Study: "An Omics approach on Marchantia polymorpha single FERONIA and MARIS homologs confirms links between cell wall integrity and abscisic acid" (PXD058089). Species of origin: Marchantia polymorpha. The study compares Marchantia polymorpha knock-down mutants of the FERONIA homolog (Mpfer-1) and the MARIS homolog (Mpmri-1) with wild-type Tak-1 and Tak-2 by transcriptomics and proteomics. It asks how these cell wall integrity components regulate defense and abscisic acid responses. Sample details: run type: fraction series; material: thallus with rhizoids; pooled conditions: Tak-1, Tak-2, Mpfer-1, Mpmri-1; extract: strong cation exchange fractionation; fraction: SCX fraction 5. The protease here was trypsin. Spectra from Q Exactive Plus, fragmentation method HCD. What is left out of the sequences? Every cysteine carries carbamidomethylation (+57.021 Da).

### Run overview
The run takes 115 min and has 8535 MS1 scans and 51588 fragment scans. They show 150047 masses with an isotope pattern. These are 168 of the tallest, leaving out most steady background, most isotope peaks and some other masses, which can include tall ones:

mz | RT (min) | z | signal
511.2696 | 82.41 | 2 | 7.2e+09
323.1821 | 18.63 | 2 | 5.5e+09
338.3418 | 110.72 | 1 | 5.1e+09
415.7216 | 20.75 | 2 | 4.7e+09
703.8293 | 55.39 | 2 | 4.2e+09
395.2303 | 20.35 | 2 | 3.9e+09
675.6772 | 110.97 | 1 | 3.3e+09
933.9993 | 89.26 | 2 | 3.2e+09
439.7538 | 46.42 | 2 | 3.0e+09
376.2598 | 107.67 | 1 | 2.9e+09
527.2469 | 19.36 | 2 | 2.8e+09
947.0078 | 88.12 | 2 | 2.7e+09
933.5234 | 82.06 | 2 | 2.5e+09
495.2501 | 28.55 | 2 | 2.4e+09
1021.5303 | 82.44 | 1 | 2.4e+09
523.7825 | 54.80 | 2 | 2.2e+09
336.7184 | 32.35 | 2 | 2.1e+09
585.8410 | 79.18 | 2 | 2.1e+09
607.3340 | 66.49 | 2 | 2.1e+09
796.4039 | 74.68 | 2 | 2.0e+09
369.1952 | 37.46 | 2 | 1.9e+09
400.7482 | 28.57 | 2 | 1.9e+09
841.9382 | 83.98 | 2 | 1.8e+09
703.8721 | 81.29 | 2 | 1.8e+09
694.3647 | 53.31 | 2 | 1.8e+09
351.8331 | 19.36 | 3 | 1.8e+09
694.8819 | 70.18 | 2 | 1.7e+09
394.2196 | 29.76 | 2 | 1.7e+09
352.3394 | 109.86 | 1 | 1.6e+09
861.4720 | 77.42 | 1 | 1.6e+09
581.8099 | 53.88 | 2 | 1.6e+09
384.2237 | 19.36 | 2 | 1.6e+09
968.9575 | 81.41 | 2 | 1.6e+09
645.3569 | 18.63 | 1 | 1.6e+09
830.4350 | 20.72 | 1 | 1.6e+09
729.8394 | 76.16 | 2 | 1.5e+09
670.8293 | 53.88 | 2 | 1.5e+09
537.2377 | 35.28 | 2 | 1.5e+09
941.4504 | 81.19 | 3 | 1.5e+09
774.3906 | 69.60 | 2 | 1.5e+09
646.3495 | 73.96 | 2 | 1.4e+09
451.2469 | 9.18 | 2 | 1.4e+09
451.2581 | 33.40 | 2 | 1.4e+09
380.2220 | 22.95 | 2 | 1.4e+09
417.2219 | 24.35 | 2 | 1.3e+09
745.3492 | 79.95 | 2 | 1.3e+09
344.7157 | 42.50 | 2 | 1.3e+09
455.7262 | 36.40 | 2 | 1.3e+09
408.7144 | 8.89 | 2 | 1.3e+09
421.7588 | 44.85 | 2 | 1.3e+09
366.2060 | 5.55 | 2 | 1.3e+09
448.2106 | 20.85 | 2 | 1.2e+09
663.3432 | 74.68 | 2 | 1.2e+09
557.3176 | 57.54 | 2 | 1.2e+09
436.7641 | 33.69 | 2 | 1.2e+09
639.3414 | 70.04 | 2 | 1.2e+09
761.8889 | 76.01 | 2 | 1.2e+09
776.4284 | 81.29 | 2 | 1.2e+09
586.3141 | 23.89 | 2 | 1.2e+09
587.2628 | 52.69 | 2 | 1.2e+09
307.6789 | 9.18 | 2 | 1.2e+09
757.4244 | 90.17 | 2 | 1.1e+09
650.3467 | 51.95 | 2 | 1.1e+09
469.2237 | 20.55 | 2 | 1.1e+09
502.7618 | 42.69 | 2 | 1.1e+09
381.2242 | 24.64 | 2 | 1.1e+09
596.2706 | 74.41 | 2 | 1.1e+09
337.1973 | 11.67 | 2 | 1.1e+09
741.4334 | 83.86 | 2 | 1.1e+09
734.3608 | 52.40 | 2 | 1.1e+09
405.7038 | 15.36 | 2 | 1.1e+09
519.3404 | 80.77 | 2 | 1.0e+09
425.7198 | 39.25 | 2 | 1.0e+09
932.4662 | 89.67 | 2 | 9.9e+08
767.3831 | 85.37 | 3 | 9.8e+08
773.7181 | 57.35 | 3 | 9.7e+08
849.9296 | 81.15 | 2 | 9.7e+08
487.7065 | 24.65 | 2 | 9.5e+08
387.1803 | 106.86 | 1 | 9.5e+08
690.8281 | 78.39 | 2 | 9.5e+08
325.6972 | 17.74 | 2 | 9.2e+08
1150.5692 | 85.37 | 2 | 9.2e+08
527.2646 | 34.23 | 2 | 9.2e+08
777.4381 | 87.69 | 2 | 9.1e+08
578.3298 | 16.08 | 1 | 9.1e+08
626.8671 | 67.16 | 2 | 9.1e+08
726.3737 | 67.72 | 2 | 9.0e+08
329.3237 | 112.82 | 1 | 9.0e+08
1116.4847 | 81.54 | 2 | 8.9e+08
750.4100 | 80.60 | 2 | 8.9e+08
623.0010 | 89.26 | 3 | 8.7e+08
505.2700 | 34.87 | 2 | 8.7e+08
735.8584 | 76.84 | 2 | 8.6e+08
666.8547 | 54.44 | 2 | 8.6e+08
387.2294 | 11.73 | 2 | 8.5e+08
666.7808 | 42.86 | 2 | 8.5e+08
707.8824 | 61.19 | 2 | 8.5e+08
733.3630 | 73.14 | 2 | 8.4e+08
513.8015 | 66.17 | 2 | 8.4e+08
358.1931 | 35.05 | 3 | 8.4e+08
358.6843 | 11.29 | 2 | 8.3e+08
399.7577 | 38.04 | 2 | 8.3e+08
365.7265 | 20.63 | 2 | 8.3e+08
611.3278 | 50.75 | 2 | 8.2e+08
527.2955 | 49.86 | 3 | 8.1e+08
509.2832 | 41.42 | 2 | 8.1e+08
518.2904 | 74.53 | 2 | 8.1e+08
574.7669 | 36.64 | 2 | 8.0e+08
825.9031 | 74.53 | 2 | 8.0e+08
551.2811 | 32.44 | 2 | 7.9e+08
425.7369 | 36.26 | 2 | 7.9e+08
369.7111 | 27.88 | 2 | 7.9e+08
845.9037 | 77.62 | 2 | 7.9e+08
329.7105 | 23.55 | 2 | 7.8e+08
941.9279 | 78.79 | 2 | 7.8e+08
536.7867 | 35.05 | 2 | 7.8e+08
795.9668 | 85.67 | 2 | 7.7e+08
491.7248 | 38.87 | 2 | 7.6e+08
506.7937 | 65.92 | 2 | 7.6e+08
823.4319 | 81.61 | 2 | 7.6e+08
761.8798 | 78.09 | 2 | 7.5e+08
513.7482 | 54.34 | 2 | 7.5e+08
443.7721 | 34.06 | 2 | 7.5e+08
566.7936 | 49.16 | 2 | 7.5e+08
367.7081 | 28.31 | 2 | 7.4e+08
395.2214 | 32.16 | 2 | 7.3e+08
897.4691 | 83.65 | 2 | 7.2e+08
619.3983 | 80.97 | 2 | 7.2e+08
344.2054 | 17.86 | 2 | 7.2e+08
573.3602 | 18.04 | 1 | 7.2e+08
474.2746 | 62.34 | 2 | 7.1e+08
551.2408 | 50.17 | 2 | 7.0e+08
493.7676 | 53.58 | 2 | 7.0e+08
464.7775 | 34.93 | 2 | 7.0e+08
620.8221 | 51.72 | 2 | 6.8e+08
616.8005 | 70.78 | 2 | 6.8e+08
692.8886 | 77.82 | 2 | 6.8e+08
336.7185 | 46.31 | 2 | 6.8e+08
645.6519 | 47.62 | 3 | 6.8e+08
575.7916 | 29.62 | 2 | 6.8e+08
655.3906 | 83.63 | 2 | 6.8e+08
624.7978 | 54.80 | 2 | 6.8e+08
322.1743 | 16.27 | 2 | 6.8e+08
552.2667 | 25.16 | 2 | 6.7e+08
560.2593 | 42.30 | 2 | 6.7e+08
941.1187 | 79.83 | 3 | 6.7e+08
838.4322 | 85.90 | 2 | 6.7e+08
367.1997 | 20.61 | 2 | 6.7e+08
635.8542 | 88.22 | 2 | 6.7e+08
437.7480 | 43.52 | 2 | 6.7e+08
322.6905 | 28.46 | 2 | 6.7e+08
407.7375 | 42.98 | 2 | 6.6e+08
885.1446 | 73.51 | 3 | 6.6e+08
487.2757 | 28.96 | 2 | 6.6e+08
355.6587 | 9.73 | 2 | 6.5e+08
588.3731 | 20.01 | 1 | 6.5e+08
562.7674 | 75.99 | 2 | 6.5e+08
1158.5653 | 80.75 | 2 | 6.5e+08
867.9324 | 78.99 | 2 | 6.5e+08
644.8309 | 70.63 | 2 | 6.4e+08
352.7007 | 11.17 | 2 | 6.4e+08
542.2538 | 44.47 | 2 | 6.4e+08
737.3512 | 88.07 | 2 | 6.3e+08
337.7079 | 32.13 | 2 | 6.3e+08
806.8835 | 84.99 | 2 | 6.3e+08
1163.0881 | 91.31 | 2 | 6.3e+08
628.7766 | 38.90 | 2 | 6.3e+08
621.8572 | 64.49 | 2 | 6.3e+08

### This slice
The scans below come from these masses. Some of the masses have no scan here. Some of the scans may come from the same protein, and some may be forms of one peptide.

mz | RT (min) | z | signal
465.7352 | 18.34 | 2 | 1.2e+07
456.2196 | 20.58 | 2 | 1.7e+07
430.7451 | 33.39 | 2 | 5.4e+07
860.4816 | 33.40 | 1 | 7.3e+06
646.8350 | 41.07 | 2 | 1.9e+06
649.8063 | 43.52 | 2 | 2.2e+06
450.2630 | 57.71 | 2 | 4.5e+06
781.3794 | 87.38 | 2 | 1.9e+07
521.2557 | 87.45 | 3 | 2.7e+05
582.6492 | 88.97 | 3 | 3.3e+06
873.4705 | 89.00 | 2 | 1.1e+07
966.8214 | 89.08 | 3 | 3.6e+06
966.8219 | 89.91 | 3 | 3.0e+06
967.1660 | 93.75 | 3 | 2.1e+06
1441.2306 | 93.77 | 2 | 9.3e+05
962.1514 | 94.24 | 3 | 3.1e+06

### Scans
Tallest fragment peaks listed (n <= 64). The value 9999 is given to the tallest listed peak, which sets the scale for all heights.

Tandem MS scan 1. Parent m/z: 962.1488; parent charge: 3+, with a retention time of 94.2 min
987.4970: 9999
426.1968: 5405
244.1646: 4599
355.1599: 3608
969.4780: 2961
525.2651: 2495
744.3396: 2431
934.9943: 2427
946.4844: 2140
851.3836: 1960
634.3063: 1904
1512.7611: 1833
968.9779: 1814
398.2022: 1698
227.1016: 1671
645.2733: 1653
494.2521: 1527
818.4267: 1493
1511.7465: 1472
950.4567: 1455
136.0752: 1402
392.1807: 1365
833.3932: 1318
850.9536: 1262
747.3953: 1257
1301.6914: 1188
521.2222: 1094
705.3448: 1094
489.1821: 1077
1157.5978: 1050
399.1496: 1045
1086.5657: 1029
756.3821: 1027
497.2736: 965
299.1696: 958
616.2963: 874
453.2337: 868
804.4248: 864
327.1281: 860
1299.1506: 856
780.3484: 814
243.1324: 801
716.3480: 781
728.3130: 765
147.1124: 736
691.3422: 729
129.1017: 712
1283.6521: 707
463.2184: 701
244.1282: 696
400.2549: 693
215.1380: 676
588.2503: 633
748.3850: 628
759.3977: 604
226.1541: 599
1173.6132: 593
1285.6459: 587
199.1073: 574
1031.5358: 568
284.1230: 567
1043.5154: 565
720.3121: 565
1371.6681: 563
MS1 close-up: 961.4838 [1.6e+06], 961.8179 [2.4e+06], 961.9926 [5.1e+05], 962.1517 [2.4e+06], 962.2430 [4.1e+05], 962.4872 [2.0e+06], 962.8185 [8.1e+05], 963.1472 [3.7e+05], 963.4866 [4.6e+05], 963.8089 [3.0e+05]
Proposed peptide: ELIDYLAQPGN[Deamidated]GVPEQAVPMMEVGVPK via the M+2 peak (very likely)
From: Uncharacterized protein (AXG93_1838s1170, A0A176WFB2)
Fragment assignments:
129.1017,y1-H2O+
136.0752,immonium Y
147.1124,y1+
199.1073,int(PE-CO)
215.1380,a2+
226.1541,y2-H2O+
227.1016,int(PE)
243.1324,b2+
244.1646,y2+
299.1696,int(QAV)
327.1281,int(PGN[Deamidated]G)
355.1599,int(PEQ)
392.1807,int(IDY)
400.2549,y4+
426.1968,int(PEQA)
453.2337,b4-H2O+
463.2184,int(DYLA)
489.1821,int(PMME)
494.2521,y9++
525.2651,int(PEQAV)
588.2503,int(PMMEV)
616.2963,b5-H2O+
634.3063,b5+
645.2733,int(PMMEVG)
747.3953,b6+
756.3821,y14++
759.3977,y7+
818.4267,b7+
946.4844,b8+
968.9779,y19++
969.4780,y9-H2O+
987.4970,y9+
1086.5657,y10+
1157.5978,y11+
1285.6459,y12+
1371.6681,b13+
1511.7465,y14+
1512.7611,y14+ 13C

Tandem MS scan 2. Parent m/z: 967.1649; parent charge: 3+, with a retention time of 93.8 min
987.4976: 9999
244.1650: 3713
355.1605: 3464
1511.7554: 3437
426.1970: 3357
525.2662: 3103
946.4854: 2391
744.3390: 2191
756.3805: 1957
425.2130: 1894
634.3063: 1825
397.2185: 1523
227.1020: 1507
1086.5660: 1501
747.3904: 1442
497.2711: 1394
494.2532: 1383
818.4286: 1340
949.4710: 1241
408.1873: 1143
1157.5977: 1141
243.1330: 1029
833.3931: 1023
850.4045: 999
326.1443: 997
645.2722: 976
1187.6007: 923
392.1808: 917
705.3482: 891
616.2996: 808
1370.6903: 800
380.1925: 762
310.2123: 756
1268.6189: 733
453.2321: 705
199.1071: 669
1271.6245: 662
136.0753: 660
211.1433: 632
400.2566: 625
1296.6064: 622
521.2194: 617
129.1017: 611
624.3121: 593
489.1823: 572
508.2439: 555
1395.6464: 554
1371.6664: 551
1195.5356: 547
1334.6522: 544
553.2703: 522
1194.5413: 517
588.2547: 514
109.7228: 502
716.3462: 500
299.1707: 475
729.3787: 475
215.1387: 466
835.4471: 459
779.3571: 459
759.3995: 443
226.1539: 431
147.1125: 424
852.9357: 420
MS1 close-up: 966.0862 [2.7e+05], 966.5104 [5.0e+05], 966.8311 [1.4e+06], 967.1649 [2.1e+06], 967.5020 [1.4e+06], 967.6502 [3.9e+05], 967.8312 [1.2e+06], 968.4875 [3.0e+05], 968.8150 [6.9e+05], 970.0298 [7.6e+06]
Proposed peptide: ELIDYLAQP[Oxidation]GNGVPEQAVPMMEVGVPK via the M+2 peak (very likely)
From: Uncharacterized protein (AXG93_1838s1170, A0A176WFB2)
Fragment assignments:
129.1017,y1-H2O+
136.0753,immonium Y
147.1125,y1+
199.1071,int(PE-CO)
215.1387,a2+
226.1539,y2-H2O+
227.1020,int(PE)
243.1330,b2+
244.1650,y2+
299.1707,int(QAV)
355.1605,int(PEQ)
392.1808,int(IDY)
400.2566,y4+
426.1970,int(PEQA)
453.2321,b4-H2O+
489.1823,int(PMME)
494.2532,y9++
525.2662,int(PEQAV)
588.2547,int(PMMEV)
616.2996,b5-H2O+
634.3063,b5+
645.2722,int(PMMEVG)
729.3787,b6-H2O+
747.3904,b6+
756.3805,y14++
759.3995,y7+
818.4286,b7+
946.4854,b8+
987.4976,y9+
1086.5660,y10+
1157.5977,y11+
1271.6245,y24++
1511.7554,y14+

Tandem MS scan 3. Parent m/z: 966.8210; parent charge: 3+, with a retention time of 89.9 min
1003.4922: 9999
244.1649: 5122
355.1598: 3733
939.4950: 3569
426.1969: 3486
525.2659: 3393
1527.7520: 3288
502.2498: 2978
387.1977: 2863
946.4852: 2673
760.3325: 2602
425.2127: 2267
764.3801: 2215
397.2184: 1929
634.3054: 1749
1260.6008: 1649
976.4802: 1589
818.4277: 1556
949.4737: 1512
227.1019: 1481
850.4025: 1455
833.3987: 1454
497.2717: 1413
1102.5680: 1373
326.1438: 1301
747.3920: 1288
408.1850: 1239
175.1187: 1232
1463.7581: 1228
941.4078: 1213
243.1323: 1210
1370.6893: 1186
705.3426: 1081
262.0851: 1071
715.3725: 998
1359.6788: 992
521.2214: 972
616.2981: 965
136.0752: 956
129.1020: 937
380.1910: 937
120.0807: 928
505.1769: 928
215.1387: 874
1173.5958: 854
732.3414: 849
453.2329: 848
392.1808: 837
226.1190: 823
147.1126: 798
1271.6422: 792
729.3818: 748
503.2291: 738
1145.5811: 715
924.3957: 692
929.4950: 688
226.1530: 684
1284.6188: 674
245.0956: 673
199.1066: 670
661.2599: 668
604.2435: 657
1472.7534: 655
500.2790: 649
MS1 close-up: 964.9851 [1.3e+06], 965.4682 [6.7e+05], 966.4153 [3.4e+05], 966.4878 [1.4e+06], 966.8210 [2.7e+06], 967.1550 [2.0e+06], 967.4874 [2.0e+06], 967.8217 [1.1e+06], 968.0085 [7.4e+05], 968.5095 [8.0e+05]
Proposed peptide: ELIDYLAQPGNGVPEQAVPMM[Oxidation]EVGVPK via the M+1 peak (toss-up); ELIDYLAQPGNGVPEQAVPM[Oxidation]MEVGVPK via the M+1 peak (toss-up)
Localization is not certain.
From: Uncharacterized protein (AXG93_1838s1170, A0A176WFB2)
Fragment assignments, taking the likeliest candidate:
129.1020,y1-H2O+
136.0752,immonium Y
147.1126,y1+
199.1066,int(PE-CO)
215.1387,a2+
226.1190,int(QP)
226.1530,y2-H2O+
227.1019,int(PE)
243.1323,b2+
244.1649,y2+
326.1438,int(PGNG)
355.1598,int(PEQ)
392.1808,int(IDY)
425.2127,int(PGNGV)
426.1969,int(PEQA)
453.2329,b4-H2O+
502.2498,y9++
505.1769,int(PMM[Oxidation]E)
525.2659,int(PEQAV)
604.2435,int(PMM[Oxidation]EV)
616.2981,b5-H2O+
634.3054,b5+
729.3818,b6-H2O+
747.3920,b6+
764.3801,y14++
818.4277,b7+
939.4950,y9-CH4SO+
946.4852,b8+
976.4802,y19++
1003.4922,y9+
1102.5680,y10+
1173.5958,y11+
1284.6188,y12-NH3+
1370.6893,b13+
1463.7581,y14-CH4SO+
1527.7520,y14+

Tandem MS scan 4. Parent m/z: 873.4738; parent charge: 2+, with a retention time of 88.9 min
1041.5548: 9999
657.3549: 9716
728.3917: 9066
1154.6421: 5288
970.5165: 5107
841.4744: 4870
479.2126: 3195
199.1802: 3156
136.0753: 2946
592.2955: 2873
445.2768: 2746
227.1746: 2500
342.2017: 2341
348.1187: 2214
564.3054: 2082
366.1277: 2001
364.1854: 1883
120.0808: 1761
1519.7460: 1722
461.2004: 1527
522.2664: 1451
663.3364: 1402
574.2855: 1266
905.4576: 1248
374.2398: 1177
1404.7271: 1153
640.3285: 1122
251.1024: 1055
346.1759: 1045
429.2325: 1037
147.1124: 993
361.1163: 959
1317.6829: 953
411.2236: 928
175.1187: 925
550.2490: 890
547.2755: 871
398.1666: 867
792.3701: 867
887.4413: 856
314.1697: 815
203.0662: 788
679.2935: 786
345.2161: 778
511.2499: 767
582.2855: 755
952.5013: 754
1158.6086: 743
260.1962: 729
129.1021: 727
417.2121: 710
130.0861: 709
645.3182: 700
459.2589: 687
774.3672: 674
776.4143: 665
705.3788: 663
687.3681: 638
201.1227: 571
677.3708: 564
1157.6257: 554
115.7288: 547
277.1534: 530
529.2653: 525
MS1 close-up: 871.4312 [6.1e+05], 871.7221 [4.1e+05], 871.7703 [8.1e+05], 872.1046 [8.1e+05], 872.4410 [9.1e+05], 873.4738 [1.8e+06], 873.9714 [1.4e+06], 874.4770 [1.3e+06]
Proposed peptide: LLDSYLAEIAPDANLK (near certain)
From: NPH3 domain-containing protein (AXG93_1513s1120, A0A176WCD9)
Fragment assignments:
129.1021,y1-H2O+
130.0861,y1-NH3+
136.0753,immonium Y
147.1124,y1+
199.1802,a2+
203.0662,int(DS)
227.1746,b2+
251.1024,int(SY)
260.1962,y2+
277.1534,int(YL)
314.1697,int(LAE)
342.2017,b3+
346.1759,int(SYL-H2O)
348.1187,int(DSY-H2O)
364.1854,int(SYL)
366.1277,int(DSY)
374.2398,y3+
398.1666,int(PDAN)
411.2236,b4-H2O+
429.2325,b4+
445.2768,y4+
479.2126,int(LDSY)
511.2499,int(PDANL)
574.2855,b5-H2O+
592.2955,b5+
640.3285,y6-NH3+
657.3549,y6+
687.3681,b6-H2O+
705.3788,b6+
728.3917,y7+
776.4143,b7+
841.4744,y8+
887.4413,b8-H2O+
905.4576,b8+
952.5013,y9-H2O+
970.5165,y9+
1041.5548,y10+
1154.6421,y11+
1404.7271,y13+
1519.7460,y14+

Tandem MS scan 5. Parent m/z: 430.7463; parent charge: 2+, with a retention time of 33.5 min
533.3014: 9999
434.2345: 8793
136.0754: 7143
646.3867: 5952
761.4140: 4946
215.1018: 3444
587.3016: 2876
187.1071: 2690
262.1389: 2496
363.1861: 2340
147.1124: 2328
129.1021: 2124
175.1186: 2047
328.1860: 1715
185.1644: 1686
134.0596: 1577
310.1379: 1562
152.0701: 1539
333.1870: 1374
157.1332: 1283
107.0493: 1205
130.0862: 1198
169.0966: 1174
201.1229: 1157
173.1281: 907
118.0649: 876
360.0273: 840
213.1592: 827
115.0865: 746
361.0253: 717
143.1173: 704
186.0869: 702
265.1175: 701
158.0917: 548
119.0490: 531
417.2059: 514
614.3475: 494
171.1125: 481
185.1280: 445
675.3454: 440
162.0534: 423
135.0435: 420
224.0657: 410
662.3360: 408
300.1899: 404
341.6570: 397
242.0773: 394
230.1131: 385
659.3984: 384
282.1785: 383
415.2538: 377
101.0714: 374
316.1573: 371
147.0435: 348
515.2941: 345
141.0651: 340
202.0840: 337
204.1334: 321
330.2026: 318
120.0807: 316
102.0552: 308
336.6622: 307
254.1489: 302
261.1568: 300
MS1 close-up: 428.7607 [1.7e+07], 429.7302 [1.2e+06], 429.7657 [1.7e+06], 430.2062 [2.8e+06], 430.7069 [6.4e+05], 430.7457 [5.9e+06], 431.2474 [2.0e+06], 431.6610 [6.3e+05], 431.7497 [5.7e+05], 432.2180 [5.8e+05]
Proposed peptide: VDIVTSAR (near certain)
From: Uncharacterized protein (AXG93_1838s1170, A0A176WFB2)
Fragment assignments:
158.0917,y1-NH3+
173.1281,int(VT-CO)
175.1186,y1+
185.1644,int(IV-CO)
187.1071,a2+
201.1229,int(VT)
213.1592,int(IV)
215.1018,b2+
300.1899,a3+
316.1573,y3-NH3+
328.1860,b3+
333.1870,y3+
417.2059,y4-NH3+
434.2345,y4+
515.2941,y5-H2O+
533.3014,y5+
646.3867,y6+
761.4140,y7+

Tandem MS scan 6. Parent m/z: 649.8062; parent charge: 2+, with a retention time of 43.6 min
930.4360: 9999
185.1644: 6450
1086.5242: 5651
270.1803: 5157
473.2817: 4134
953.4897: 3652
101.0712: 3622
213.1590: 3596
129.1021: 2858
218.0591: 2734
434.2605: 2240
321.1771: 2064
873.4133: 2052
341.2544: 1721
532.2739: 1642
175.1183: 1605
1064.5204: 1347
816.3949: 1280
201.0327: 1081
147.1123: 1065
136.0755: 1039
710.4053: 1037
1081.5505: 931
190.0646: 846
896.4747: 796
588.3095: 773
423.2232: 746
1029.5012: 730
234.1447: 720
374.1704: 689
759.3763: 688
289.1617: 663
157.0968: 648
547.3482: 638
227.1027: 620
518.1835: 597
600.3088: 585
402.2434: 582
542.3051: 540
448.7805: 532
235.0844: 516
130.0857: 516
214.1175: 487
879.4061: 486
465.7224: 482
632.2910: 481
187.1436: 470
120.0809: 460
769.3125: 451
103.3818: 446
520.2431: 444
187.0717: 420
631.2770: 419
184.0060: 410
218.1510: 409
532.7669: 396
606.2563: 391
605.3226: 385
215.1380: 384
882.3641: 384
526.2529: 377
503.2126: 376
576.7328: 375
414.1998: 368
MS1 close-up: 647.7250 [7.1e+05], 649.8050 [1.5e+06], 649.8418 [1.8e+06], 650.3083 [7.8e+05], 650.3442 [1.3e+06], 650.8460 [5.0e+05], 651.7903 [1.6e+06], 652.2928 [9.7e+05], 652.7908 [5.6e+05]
Proposed peptide: GCQGGEYILSSK (near certain)
From: SAC domain-containing protein (Mp_6g15950, A0AAF6BSJ2)
Fragment assignments:
101.0712,immonium Q
129.1021,y1-H2O+
130.0857,y1-NH3+
136.0755,immonium Y
147.1123,y1+
190.0646,a2+
218.0591,b2+
234.1447,y2+
321.1771,y3+
434.2605,y4+
532.2739,y10-H2O++
532.7669,y10-NH3++
547.3482,y5+
710.4053,y6+
896.4747,y8+
953.4897,y9+
1064.5204,y10-NH3+
1081.5505,y10+

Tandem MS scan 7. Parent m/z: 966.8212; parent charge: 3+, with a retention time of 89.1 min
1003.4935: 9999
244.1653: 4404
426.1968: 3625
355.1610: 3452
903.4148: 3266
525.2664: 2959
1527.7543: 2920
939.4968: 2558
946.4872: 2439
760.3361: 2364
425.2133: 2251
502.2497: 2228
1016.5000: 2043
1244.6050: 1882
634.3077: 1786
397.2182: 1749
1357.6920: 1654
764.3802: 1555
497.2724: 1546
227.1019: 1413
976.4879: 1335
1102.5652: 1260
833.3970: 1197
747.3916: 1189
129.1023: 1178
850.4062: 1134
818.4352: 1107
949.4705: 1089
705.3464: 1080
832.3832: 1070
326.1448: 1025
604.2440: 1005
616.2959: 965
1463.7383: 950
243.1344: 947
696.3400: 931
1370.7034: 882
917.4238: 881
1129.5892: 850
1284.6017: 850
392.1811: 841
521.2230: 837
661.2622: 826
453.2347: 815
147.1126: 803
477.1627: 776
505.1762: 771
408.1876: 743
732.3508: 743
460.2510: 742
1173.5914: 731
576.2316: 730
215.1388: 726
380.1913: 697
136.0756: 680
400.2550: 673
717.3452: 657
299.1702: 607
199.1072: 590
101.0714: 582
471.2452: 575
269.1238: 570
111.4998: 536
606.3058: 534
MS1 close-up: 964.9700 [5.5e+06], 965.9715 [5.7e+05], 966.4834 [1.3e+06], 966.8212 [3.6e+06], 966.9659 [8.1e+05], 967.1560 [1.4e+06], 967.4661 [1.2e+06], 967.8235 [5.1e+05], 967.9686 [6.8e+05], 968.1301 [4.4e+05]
Proposed peptide: ELIDYLAQPGNGVPEQAVPMM[Oxidation]EVGVPK via the M+1 peak (toss-up); ELIDYLAQPGNGVPEQAVPM[Oxidation]MEVGVPK via the M+1 peak (toss-up)
Localization is not certain.
From: Uncharacterized protein (AXG93_1838s1170, A0A176WFB2)
Fragment assignments, taking the likeliest candidate:
101.0714,immonium Q
129.1023,y1-H2O+
136.0756,immonium Y
147.1126,y1+
199.1072,int(PE-CO)
215.1388,a2+
227.1019,int(PE)
243.1344,b2+
244.1653,y2+
269.1238,int(PGN)
299.1702,int(QAV)
326.1448,int(PGNG)
355.1610,int(PEQ)
392.1811,int(IDY)
400.2550,y4+
425.2133,int(PGNGV)
426.1968,int(PEQA)
453.2347,b4-H2O+
471.2452,b4+
502.2497,y9++
505.1762,int(PMM[Oxidation]E)
525.2664,int(PEQAV)
604.2440,int(PMM[Oxidation]EV)
616.2959,b5-H2O+
634.3077,b5+
747.3916,b6+
764.3802,y14++
818.4352,b7+
939.4968,y9-CH4SO+
946.4872,b8+
976.4879,y19++
1003.4935,y9+
1102.5652,y10+
1173.5914,y11+
1370.7034,b13+
1527.7543,y14+

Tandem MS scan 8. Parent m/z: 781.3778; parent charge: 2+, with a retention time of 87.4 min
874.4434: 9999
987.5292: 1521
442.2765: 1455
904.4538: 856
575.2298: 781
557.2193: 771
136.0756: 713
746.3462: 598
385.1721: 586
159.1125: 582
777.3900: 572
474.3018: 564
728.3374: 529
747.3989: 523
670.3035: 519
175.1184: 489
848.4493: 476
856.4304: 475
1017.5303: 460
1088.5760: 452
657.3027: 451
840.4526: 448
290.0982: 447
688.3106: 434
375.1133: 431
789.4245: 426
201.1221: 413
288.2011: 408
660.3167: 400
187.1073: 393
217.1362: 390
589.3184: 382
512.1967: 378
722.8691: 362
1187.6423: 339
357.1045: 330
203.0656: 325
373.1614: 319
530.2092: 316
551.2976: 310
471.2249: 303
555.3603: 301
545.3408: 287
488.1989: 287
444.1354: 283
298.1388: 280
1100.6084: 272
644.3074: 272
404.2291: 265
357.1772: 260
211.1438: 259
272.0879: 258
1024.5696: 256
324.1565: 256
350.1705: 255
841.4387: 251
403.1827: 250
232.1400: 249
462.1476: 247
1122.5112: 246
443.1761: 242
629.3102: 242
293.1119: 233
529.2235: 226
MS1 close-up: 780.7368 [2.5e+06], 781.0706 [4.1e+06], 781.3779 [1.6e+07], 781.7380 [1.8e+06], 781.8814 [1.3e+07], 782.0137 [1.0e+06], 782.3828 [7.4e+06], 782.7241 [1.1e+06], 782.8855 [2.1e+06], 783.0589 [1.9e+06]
Proposed peptide: GDSDSLLPPEFWAK (near certain)
From: Uncharacterized protein (AXG93_1838s1170, A0A176WFB2)
Fragment assignments:
201.1221,y2-NH3+
203.0656,int(DS)
211.1438,int(LP)
272.0879,int(SDS-H2O)
290.0982,int(SDS)
324.1565,int(PPE)
357.1045,b4-H2O+
375.1133,b4+
403.1827,int(SDSL)
404.2291,y3+
444.1354,b5-H2O+
462.1476,b5+
471.2249,int(PPEF)
551.2976,y4+
557.2193,b6-H2O+
575.2298,b6+
657.3027,int(PPEFW)
660.3167,a7+
670.3035,b7-H2O+
688.3106,b7+
728.3374,int(PPEFWA)
777.3900,y6+
856.4304,y7-H2O+
874.4434,y7+
987.5292,y8+
1100.6084,y9+
1187.6423,y10+

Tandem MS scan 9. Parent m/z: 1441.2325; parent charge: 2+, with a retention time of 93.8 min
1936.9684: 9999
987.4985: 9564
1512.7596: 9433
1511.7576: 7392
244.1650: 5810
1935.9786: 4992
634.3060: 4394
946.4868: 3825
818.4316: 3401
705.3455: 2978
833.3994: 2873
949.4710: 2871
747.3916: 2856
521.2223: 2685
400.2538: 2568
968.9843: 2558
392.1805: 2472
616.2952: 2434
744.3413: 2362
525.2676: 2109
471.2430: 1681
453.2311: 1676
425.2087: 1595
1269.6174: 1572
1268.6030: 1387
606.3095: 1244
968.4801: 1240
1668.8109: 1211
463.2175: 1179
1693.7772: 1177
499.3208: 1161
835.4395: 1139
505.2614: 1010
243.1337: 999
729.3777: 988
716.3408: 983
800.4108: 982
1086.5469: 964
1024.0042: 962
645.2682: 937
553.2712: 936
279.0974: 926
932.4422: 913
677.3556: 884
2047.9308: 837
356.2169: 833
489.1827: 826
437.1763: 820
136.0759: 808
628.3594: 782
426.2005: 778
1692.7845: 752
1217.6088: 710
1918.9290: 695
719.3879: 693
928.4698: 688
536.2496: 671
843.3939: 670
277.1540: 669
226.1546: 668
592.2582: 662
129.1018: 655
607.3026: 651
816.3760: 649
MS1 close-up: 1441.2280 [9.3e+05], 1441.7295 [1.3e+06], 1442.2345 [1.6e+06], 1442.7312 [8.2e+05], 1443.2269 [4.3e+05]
Proposed peptide: ELIDYLAQPGNGVPEQAVPMMEVGVPK (near certain)
From: Uncharacterized protein (AXG93_1838s1170, A0A176WFB2)
Fragment assignments:
129.1018,y1-H2O+
136.0759,immonium Y
226.1546,y2-H2O+
243.1337,b2+
244.1650,y2+
277.1540,int(YL)
279.0974,int(DY)
356.2169,b3+
392.1805,int(IDY)
400.2538,y4+
426.2005,int(PEQA)
453.2311,b4-H2O+
463.2175,int(DYLA)
471.2430,b4+
489.1827,int(PMME)
499.3208,y5+
505.2614,int(LIDY)
525.2676,int(PEQAV)
606.3095,a5+
616.2952,b5-H2O+
628.3594,y6+
634.3060,b5+
645.2682,int(PMMEVG)
729.3777,b6-H2O+
747.3916,b6+
800.4108,b7-H2O+
818.4316,b7+
928.4698,b8-H2O+
946.4868,b8+
968.4801,y19++
968.9843,y19++ 13C
987.4985,y9+
1024.0042,y20-NH3++
1511.7576,y14+
1512.7596,y14+ 13C
1918.9290,y19-NH3+
1935.9786,y19+
1936.9684,y19+ 13C

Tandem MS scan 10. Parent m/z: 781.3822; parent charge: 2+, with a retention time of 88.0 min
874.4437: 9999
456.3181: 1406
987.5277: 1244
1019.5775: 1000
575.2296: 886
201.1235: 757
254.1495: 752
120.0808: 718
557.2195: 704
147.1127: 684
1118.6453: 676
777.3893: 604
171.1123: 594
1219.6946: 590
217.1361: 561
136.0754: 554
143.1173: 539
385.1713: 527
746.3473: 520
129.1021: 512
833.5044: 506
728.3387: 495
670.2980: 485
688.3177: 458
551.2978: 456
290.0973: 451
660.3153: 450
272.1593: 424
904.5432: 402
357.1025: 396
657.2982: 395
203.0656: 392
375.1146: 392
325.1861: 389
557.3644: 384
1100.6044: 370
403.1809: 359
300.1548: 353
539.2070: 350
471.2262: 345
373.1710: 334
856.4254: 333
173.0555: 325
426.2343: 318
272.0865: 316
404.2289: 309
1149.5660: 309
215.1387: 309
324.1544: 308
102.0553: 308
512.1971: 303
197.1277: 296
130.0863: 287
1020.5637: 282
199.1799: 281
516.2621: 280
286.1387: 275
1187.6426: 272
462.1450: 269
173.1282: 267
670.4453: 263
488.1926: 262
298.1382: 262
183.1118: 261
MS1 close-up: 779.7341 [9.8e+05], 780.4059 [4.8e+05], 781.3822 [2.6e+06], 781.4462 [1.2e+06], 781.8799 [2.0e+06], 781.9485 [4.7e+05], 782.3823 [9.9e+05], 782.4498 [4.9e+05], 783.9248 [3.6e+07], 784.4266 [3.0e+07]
Same precursor as scan 8. The peaks in common include that scan's b7+, y3+, y4+, y6+, y7+, y8+, y9+ and y10+.
Proposed peptide: GDSDSLLPPEFWAK (near certain)
From: Uncharacterized protein (AXG93_1838s1170, A0A176WFB2)
Fragment assignments:
102.0553,immonium E
120.0808,immonium F
129.1021,y1-H2O+
130.0863,y1-NH3+
147.1127,y1+
173.0555,b2+
201.1235,y2-NH3+
203.0656,int(DS)
272.0865,int(SDS-H2O)
290.0973,int(SDS)
324.1544,int(PPE)
357.1025,b4-H2O+
375.1146,b4+
403.1809,int(SDSL)
404.2289,y3+
462.1450,b5+
471.2262,int(PPEF)
551.2978,y4+
557.2195,b6-H2O+
575.2296,b6+
657.2982,int(PPEFW)
660.3153,a7+
670.2980,b7-H2O+
688.3177,b7+
728.3387,int(PPEFWA)
777.3893,y6+
856.4254,y7-H2O+
874.4437,y7+
987.5277,y8+
1100.6044,y9+
1187.6426,y10+

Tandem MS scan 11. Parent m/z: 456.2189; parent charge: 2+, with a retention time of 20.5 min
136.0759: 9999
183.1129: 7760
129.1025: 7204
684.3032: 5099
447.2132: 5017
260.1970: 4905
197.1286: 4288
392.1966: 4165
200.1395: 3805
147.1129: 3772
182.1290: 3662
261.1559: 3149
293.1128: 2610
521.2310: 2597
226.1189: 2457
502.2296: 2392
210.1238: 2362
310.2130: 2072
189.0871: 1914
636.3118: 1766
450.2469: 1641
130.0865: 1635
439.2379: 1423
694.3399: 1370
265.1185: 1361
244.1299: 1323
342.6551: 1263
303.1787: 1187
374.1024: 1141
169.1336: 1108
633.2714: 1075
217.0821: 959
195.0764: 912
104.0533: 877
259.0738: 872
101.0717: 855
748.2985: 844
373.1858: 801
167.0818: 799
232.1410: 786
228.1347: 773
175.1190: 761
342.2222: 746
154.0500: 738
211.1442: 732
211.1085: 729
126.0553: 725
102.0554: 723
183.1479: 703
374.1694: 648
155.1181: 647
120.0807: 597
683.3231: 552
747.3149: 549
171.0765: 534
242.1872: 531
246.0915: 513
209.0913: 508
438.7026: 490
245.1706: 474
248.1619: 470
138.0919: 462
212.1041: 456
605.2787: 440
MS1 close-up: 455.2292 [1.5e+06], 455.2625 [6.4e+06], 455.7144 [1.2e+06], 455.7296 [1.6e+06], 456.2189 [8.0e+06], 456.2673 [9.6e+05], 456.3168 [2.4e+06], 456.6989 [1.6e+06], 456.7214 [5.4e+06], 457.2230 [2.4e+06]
Proposed peptide: QVYEMNK (near certain)
From: Uncharacterized protein (AXG93_1838s1170, A0A176WFB2)
Fragment assignments:
101.0717,a1+
102.0554,immonium E
104.0533,immonium M
129.1025,y1-H2O+
130.0865,y1-NH3+
136.0759,immonium Y
147.1129,y1+
200.1395,a2+
210.1238,b2-H2O+
211.1085,b2-NH3+
228.1347,b2+
244.1299,y2-NH3+
246.0915,int(MN)
261.1559,y2+
265.1185,int(YE-CO)
293.1128,int(YE)
342.6551,y5++
373.1858,b3-H2O+
374.1694,b3-NH3+
392.1966,y3+
447.2132,precursor-H2O++
502.2296,b4-H2O+
633.2714,b5-H2O+
684.3032,y5+
747.3149,b6-H2O+
748.2985,b6-NH3+

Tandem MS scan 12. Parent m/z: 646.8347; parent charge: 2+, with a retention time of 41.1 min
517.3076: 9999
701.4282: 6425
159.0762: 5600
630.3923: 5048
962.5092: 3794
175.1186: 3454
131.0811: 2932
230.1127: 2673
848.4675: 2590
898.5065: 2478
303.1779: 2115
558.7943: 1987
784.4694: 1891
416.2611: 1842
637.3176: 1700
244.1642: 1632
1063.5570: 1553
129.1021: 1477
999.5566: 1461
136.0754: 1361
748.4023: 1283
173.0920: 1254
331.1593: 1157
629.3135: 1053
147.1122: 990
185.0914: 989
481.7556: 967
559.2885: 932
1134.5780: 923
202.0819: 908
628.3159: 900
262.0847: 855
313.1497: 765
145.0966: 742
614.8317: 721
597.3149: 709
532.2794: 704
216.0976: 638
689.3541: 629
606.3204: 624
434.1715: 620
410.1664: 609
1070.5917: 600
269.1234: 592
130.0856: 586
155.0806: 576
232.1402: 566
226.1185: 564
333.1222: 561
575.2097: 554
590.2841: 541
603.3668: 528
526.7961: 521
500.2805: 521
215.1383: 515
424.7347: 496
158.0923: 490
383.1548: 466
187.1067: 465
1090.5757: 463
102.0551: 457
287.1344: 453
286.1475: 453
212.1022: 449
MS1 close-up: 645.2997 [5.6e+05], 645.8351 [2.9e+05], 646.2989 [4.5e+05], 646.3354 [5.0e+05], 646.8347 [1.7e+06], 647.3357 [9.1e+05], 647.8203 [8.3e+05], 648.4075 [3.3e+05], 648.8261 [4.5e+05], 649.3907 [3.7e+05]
Proposed peptide: SAATNM[Oxidation]AITLQR (near certain)
From: SAC domain-containing protein (Mp_6g15950, A0AAF6BSJ2)
Fragment assignments:
131.0811,a2+
145.0966,int(AT-CO)
155.0806,int(AT-H2O)
158.0923,y1-NH3+
159.0762,b2+
173.0920,int(AT)
175.1186,y1+
212.1022,b3-H2O+
215.1383,int(IT)
216.0976,int(TN)
230.1127,b3+
262.0847,int(NM[Oxidation])
269.1234,int(ATN-H2O)
286.1475,y2-NH3+
287.1344,int(ATN)
303.1779,y2+
313.1497,b4-H2O+
331.1593,b4+
333.1222,int(NM[Oxidation]A)
416.2611,y3+
424.7347,y7++
434.1715,int(ATNM[Oxidation])
481.7556,y8++
500.2805,y4-NH3+
517.3076,y4+
532.2794,y9++
558.7943,y10-H2O++
559.2885,y10-NH3++
575.2097,b6-NH3+
614.8317,precursor-CH4SO++
630.3923,y5+
701.4282,y6+
784.4694,y7-CH4SO+
848.4675,y7+
898.5065,y8-CH4SO+
962.5092,y8+
999.5566,y9-CH4SO+
1063.5570,y9+
1070.5917,y10-CH4SO+
1134.5780,y10+

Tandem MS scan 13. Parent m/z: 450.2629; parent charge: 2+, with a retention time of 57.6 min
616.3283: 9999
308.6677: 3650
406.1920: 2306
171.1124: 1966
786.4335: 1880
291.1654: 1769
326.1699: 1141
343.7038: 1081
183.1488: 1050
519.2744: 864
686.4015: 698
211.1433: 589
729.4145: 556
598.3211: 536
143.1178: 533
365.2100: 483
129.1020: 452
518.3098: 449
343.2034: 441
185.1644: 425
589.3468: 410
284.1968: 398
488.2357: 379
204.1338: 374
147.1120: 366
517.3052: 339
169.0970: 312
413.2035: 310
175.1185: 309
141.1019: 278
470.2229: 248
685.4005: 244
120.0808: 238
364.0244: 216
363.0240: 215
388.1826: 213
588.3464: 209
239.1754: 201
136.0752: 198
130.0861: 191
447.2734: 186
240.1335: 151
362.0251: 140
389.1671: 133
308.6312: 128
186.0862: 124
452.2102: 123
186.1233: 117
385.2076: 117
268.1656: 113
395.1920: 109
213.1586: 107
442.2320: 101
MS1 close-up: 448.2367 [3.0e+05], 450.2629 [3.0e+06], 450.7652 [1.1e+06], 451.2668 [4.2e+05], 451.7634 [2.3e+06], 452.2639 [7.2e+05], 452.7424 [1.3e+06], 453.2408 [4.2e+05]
Proposed peptide: LGLPIDSGK (near certain)
From: SAC domain-containing protein (Mp_6g15950, A0AAF6BSJ2)
Fragment assignments:
129.1020,y1-H2O+
130.0861,y1-NH3+
143.1178,a2+
147.1120,y1+
171.1124,b2+
183.1488,int(LP-CO)
186.1233,y2-H2O+
204.1338,y2+
211.1433,int(LP)
268.1656,int(GLP)
284.1968,b3+
291.1654,y3+
308.6677,y6++
326.1699,int(PID)
365.2100,y7++
385.2076,y8-NH3++
388.1826,y4-H2O+
389.1671,y4-NH3+
406.1920,y4+
413.2035,int(PIDS)
470.2229,int(PIDSG)
519.2744,y5+
598.3211,y6-H2O+
616.3283,y6+
729.4145,y7+
786.4335,y8+

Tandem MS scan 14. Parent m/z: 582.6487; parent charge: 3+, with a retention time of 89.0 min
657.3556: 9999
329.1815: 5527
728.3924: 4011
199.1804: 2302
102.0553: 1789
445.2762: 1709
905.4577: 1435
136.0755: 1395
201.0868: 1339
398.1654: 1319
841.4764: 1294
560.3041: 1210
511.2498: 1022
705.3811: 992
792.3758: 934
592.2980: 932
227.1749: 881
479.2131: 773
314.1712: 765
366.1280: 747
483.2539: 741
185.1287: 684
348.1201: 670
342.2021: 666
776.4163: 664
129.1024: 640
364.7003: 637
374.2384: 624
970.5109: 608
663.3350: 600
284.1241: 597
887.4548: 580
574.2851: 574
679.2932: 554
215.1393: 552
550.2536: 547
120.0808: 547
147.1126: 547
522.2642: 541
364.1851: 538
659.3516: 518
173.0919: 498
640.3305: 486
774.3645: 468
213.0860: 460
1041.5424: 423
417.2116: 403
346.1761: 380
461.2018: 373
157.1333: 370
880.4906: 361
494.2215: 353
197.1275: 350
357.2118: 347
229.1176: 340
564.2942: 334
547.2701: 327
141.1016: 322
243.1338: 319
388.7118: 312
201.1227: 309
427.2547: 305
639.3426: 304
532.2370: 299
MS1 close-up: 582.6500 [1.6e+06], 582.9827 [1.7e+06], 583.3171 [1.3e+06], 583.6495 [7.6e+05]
The same neutral mass as scan 4, in a different charge state and at about the same time. Recurring here: that scan's b8+, y1+, y3+, y4+, y6+, y7+, y8+ and y9+.
Proposed peptide: LLDSYLAEIAPDANLK (near certain)
From: NPH3 domain-containing protein (AXG93_1513s1120, A0A176WCD9)
Fragment assignments:
102.0553,immonium E
129.1024,y1-H2O+
136.0755,immonium Y
147.1126,y1+
157.1333,int(LA-CO)
173.0919,int(AE-CO)
185.1287,int(LA)
199.1804,a2+
201.0868,int(AE)
201.1227,int(LD-CO)
213.0860,int(PD)
215.1393,int(EI-CO)
227.1749,b2+
229.1176,int(LD)
243.1338,int(EI)
284.1241,int(APD)
314.1712,int(LAE)
329.1815,y6++
342.2021,b3+
346.1761,int(SYL-H2O)
348.1201,int(DSY-H2O)
357.2118,y3-NH3+
364.1851,int(SYL)
364.7003,y7++
366.1280,int(DSY)
374.2384,y3+
398.1654,int(PDAN)
427.2547,int(LAEI)
445.2762,y4+
479.2131,int(LDSY)
511.2498,int(PDANL)
560.3041,y5+
574.2851,b5-H2O+
592.2980,b5+
639.3426,y6-H2O+
640.3305,y6-NH3+
657.3556,y6+
659.3516,y12++
705.3811,b6+
728.3924,y7+
776.4163,b7+
841.4764,y8+
887.4548,b8-H2O+
905.4577,b8+
970.5109,y9+

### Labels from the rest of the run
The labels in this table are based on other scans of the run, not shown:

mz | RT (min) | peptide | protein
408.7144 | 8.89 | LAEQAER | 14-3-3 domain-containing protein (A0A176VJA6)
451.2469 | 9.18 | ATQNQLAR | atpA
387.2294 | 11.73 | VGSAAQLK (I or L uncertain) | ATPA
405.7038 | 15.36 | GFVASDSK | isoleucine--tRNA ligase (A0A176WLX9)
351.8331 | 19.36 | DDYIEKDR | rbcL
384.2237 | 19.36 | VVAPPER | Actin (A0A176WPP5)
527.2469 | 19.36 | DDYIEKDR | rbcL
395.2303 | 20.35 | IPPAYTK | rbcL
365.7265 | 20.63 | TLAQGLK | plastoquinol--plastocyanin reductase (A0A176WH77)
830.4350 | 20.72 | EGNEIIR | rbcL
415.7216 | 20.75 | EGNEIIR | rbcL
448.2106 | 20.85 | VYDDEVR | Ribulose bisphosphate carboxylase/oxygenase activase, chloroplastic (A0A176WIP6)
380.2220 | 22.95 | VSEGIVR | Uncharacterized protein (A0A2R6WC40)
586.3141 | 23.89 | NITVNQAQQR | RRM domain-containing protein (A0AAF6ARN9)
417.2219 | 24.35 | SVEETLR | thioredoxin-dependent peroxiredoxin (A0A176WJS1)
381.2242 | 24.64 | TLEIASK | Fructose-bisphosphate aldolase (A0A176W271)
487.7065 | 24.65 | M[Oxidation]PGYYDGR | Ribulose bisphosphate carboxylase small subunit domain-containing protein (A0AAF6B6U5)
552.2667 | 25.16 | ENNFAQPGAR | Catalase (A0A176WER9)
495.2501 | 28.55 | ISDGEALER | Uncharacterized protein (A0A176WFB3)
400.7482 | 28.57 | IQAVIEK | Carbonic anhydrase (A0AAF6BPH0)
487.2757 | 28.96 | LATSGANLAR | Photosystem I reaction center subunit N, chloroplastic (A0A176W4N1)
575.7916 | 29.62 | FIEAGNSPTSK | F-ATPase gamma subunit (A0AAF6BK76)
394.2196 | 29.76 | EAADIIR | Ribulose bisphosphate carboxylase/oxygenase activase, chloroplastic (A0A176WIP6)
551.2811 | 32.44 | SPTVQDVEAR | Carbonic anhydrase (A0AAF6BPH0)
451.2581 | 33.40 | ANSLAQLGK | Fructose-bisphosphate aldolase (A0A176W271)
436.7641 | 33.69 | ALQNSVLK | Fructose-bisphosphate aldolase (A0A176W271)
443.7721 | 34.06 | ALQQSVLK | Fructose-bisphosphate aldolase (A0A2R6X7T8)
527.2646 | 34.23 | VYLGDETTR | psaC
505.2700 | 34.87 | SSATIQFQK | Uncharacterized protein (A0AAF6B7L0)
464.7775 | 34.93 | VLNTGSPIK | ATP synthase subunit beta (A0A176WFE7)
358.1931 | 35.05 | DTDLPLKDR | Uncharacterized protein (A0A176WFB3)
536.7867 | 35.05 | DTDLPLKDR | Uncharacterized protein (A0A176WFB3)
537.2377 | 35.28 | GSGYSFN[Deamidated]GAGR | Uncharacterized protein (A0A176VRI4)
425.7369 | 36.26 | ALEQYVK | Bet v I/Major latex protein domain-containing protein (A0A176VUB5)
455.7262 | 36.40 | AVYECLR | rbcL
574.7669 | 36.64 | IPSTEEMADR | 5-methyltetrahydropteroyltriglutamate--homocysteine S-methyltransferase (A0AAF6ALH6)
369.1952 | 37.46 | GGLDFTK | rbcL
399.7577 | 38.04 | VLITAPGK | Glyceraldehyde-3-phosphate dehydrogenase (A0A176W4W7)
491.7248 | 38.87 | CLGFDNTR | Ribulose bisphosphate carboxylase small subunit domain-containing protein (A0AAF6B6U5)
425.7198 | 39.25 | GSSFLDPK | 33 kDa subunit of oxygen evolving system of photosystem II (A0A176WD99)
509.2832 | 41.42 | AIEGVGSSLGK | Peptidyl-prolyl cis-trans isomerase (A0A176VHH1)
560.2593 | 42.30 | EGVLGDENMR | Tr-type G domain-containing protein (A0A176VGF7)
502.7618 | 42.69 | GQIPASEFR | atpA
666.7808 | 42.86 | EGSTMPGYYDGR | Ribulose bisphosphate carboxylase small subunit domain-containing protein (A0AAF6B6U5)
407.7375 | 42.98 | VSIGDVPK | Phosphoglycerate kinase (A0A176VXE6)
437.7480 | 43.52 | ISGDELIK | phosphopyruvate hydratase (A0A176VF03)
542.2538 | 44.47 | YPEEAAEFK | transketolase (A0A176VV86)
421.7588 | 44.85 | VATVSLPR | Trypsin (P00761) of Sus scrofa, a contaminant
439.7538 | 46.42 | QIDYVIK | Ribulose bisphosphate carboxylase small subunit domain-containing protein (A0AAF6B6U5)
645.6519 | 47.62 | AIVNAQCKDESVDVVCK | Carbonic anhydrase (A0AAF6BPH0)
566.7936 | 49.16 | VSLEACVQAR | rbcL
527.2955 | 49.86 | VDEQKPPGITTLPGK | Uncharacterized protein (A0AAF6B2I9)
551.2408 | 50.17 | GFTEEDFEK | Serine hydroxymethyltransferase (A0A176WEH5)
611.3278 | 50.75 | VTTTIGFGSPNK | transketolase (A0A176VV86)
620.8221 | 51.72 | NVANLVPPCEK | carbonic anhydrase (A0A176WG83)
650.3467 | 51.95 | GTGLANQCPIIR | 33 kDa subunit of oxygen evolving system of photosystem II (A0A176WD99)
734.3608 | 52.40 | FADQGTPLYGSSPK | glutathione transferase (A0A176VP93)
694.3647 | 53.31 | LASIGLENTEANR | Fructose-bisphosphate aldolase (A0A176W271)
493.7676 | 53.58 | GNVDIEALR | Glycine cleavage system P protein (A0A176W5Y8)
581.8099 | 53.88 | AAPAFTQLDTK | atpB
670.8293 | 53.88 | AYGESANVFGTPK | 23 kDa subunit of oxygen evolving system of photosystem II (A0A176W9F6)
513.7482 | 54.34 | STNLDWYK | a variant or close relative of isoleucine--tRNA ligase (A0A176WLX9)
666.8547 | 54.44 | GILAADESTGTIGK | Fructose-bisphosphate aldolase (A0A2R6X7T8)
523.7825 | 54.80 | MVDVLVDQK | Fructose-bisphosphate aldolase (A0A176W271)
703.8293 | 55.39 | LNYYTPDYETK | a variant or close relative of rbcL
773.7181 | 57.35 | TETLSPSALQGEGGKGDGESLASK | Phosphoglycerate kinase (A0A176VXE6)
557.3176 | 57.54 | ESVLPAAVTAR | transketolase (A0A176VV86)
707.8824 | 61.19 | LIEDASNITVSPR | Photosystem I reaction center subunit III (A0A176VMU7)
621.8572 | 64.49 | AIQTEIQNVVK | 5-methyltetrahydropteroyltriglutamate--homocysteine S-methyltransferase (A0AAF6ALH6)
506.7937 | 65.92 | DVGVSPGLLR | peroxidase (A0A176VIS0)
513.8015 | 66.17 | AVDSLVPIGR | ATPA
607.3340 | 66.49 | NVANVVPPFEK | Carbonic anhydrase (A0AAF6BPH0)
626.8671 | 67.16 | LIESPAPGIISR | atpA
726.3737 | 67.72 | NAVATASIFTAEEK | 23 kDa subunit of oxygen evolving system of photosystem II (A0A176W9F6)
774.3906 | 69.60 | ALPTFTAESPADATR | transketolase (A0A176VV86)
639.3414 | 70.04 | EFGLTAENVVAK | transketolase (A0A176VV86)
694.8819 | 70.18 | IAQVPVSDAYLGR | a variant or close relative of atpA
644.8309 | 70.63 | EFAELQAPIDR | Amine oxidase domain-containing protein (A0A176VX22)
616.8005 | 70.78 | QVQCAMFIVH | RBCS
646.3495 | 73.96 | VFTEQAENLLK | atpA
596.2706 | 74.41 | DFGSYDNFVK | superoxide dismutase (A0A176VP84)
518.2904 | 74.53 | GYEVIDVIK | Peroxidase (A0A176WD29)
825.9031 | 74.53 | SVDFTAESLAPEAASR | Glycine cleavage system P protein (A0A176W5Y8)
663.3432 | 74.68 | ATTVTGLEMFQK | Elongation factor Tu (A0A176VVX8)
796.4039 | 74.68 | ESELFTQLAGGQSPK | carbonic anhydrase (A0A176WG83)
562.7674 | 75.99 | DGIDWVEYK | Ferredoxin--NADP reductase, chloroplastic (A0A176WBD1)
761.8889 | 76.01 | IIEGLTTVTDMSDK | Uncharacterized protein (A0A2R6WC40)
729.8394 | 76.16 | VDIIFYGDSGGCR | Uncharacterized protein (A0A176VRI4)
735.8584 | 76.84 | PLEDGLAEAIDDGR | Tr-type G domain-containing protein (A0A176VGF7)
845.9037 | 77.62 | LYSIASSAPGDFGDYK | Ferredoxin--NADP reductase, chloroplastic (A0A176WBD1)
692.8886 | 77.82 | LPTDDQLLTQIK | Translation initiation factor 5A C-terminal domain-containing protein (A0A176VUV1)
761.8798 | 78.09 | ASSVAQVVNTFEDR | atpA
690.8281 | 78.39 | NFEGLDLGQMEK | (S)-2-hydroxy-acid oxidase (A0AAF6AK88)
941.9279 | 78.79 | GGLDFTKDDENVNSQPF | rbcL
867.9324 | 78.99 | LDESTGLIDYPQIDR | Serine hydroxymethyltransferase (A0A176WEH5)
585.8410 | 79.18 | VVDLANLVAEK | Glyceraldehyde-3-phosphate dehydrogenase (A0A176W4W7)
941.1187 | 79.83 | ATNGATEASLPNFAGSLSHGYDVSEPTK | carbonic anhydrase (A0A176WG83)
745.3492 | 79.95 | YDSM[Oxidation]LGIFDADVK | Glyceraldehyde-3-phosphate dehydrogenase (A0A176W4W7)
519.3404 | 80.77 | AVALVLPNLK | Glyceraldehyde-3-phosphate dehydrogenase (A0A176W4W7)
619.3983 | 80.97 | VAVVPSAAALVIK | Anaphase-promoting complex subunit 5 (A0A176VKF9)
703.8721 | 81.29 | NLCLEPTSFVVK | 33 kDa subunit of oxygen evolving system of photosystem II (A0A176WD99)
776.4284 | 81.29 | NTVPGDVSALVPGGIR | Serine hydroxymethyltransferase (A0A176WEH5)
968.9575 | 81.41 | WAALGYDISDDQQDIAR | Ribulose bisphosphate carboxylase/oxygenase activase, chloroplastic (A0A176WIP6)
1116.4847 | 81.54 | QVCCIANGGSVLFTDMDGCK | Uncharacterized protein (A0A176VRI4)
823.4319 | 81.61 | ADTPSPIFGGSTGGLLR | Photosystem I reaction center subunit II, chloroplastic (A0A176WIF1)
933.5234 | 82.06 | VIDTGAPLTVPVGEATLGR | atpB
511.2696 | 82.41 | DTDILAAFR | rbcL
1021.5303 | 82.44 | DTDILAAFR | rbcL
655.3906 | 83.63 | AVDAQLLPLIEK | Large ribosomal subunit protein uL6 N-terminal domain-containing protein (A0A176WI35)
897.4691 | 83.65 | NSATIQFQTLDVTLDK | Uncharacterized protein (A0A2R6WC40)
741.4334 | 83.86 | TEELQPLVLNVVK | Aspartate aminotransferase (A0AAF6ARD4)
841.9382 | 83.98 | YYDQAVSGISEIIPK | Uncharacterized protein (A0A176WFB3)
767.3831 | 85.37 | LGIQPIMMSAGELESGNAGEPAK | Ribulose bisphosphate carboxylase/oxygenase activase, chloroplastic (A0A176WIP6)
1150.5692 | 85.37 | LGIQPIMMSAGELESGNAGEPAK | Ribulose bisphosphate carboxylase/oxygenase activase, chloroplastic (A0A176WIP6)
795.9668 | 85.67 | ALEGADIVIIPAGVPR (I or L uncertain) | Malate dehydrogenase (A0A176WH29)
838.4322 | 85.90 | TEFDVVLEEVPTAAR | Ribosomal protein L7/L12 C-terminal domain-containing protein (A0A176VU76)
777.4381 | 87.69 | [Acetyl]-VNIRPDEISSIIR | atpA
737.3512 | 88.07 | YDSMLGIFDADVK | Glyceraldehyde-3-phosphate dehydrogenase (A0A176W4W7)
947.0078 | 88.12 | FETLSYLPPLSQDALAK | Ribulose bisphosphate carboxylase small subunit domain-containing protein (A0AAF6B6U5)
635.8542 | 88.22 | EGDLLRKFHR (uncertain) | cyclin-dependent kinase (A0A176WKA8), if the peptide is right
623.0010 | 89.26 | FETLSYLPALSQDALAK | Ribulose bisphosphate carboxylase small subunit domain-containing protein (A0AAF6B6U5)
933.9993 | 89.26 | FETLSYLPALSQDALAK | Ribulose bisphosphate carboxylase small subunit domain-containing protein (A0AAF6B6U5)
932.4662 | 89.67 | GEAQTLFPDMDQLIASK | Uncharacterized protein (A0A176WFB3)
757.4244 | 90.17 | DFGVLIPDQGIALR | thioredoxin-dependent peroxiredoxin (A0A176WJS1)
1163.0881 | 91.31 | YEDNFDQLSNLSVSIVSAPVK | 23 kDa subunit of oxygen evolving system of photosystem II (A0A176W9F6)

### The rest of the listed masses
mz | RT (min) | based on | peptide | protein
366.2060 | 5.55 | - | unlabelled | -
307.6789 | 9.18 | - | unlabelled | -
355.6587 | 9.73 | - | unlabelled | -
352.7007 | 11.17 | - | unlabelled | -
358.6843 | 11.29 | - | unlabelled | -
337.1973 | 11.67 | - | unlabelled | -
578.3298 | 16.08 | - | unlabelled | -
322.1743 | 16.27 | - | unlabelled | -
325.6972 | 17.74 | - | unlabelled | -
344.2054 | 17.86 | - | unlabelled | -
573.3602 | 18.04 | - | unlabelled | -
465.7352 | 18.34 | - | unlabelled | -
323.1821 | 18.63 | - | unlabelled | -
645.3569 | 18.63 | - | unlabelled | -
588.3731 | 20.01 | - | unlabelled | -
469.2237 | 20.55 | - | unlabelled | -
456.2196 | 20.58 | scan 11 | QVYEMNK | Uncharacterized protein (A0A176WFB2)
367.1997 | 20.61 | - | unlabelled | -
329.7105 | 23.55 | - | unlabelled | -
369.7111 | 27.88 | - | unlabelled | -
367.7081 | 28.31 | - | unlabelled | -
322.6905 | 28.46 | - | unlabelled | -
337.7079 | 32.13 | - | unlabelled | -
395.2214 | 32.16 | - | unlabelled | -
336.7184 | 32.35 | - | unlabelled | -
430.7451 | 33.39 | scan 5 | VDIVTSAR | Uncharacterized protein (A0A176WFB2)
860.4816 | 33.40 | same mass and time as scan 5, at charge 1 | VDIVTSAR | Uncharacterized protein (A0A176WFB2)
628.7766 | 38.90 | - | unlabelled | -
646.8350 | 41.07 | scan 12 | SAATNM[Oxidation]AITLQR | SAC domain-containing protein (A0AAF6BSJ2)
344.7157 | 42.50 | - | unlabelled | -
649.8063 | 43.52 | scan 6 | GCQGGEYILSSK | SAC domain-containing protein (A0AAF6BSJ2)
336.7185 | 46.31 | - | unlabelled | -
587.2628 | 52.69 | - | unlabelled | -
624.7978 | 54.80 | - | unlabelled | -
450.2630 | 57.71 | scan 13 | LGLPIDSGK | SAC domain-containing protein (A0AAF6BSJ2)
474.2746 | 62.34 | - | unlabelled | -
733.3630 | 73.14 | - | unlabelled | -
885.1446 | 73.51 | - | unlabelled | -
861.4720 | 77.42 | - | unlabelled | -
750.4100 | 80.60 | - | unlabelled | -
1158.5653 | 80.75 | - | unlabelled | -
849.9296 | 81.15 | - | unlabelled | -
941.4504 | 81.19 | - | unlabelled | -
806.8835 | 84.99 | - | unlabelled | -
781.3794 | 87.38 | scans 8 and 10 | GDSDSLLPPEFWAK | Uncharacterized protein (A0A176WFB2)
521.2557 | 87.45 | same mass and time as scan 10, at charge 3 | GDSDSLLPPEFWAK | Uncharacterized protein (A0A176WFB2)
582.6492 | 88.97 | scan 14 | LLDSYLAEIAPDANLK | NPH3 domain-containing protein (A0A176WCD9)
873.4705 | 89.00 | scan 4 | LLDSYLAEIAPDANLK | NPH3 domain-containing protein (A0A176WCD9)
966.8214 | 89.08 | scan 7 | ELIDYLAQPGNGVPEQAVPMM[Oxidation]EVGVPK via the M+1 peak (site uncertain) | Uncharacterized protein (A0A176WFB2)
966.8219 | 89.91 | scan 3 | ELIDYLAQPGNGVPEQAVPMM[Oxidation]EVGVPK via the M+1 peak (site uncertain) | Uncharacterized protein (A0A176WFB2)
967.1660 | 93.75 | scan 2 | ELIDYLAQP[Oxidation]GNGVPEQAVPMMEVGVPK via the M+2 peak | Uncharacterized protein (A0A176WFB2)
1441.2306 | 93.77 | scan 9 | ELIDYLAQPGNGVPEQAVPMMEVGVPK | Uncharacterized protein (A0A176WFB2)
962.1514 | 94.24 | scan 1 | ELIDYLAQPGN[Deamidated]GVPEQAVPMMEVGVPK via the M+2 peak | Uncharacterized protein (A0A176WFB2)
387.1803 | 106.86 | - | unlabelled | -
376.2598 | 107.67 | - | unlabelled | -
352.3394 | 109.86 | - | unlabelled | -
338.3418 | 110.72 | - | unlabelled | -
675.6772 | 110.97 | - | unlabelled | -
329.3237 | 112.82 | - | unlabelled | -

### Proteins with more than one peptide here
- Scans 1, 2, 3, 5, 7, 8, 9, 10 and 11: 4 peptides of Uncharacterized protein (AXG93_1838s1170, A0A176WFB2). These scans cover residues 167-174, 177-183, 279-305 and 343-356 of its 480 residues.
- Scans 6, 12 and 13: 3 peptides of SAC domain-containing protein (Mp_6g15950, A0AAF6BSJ2). These scans cover residues 441-452, 487-495 and 619-630 of its 1661 residues.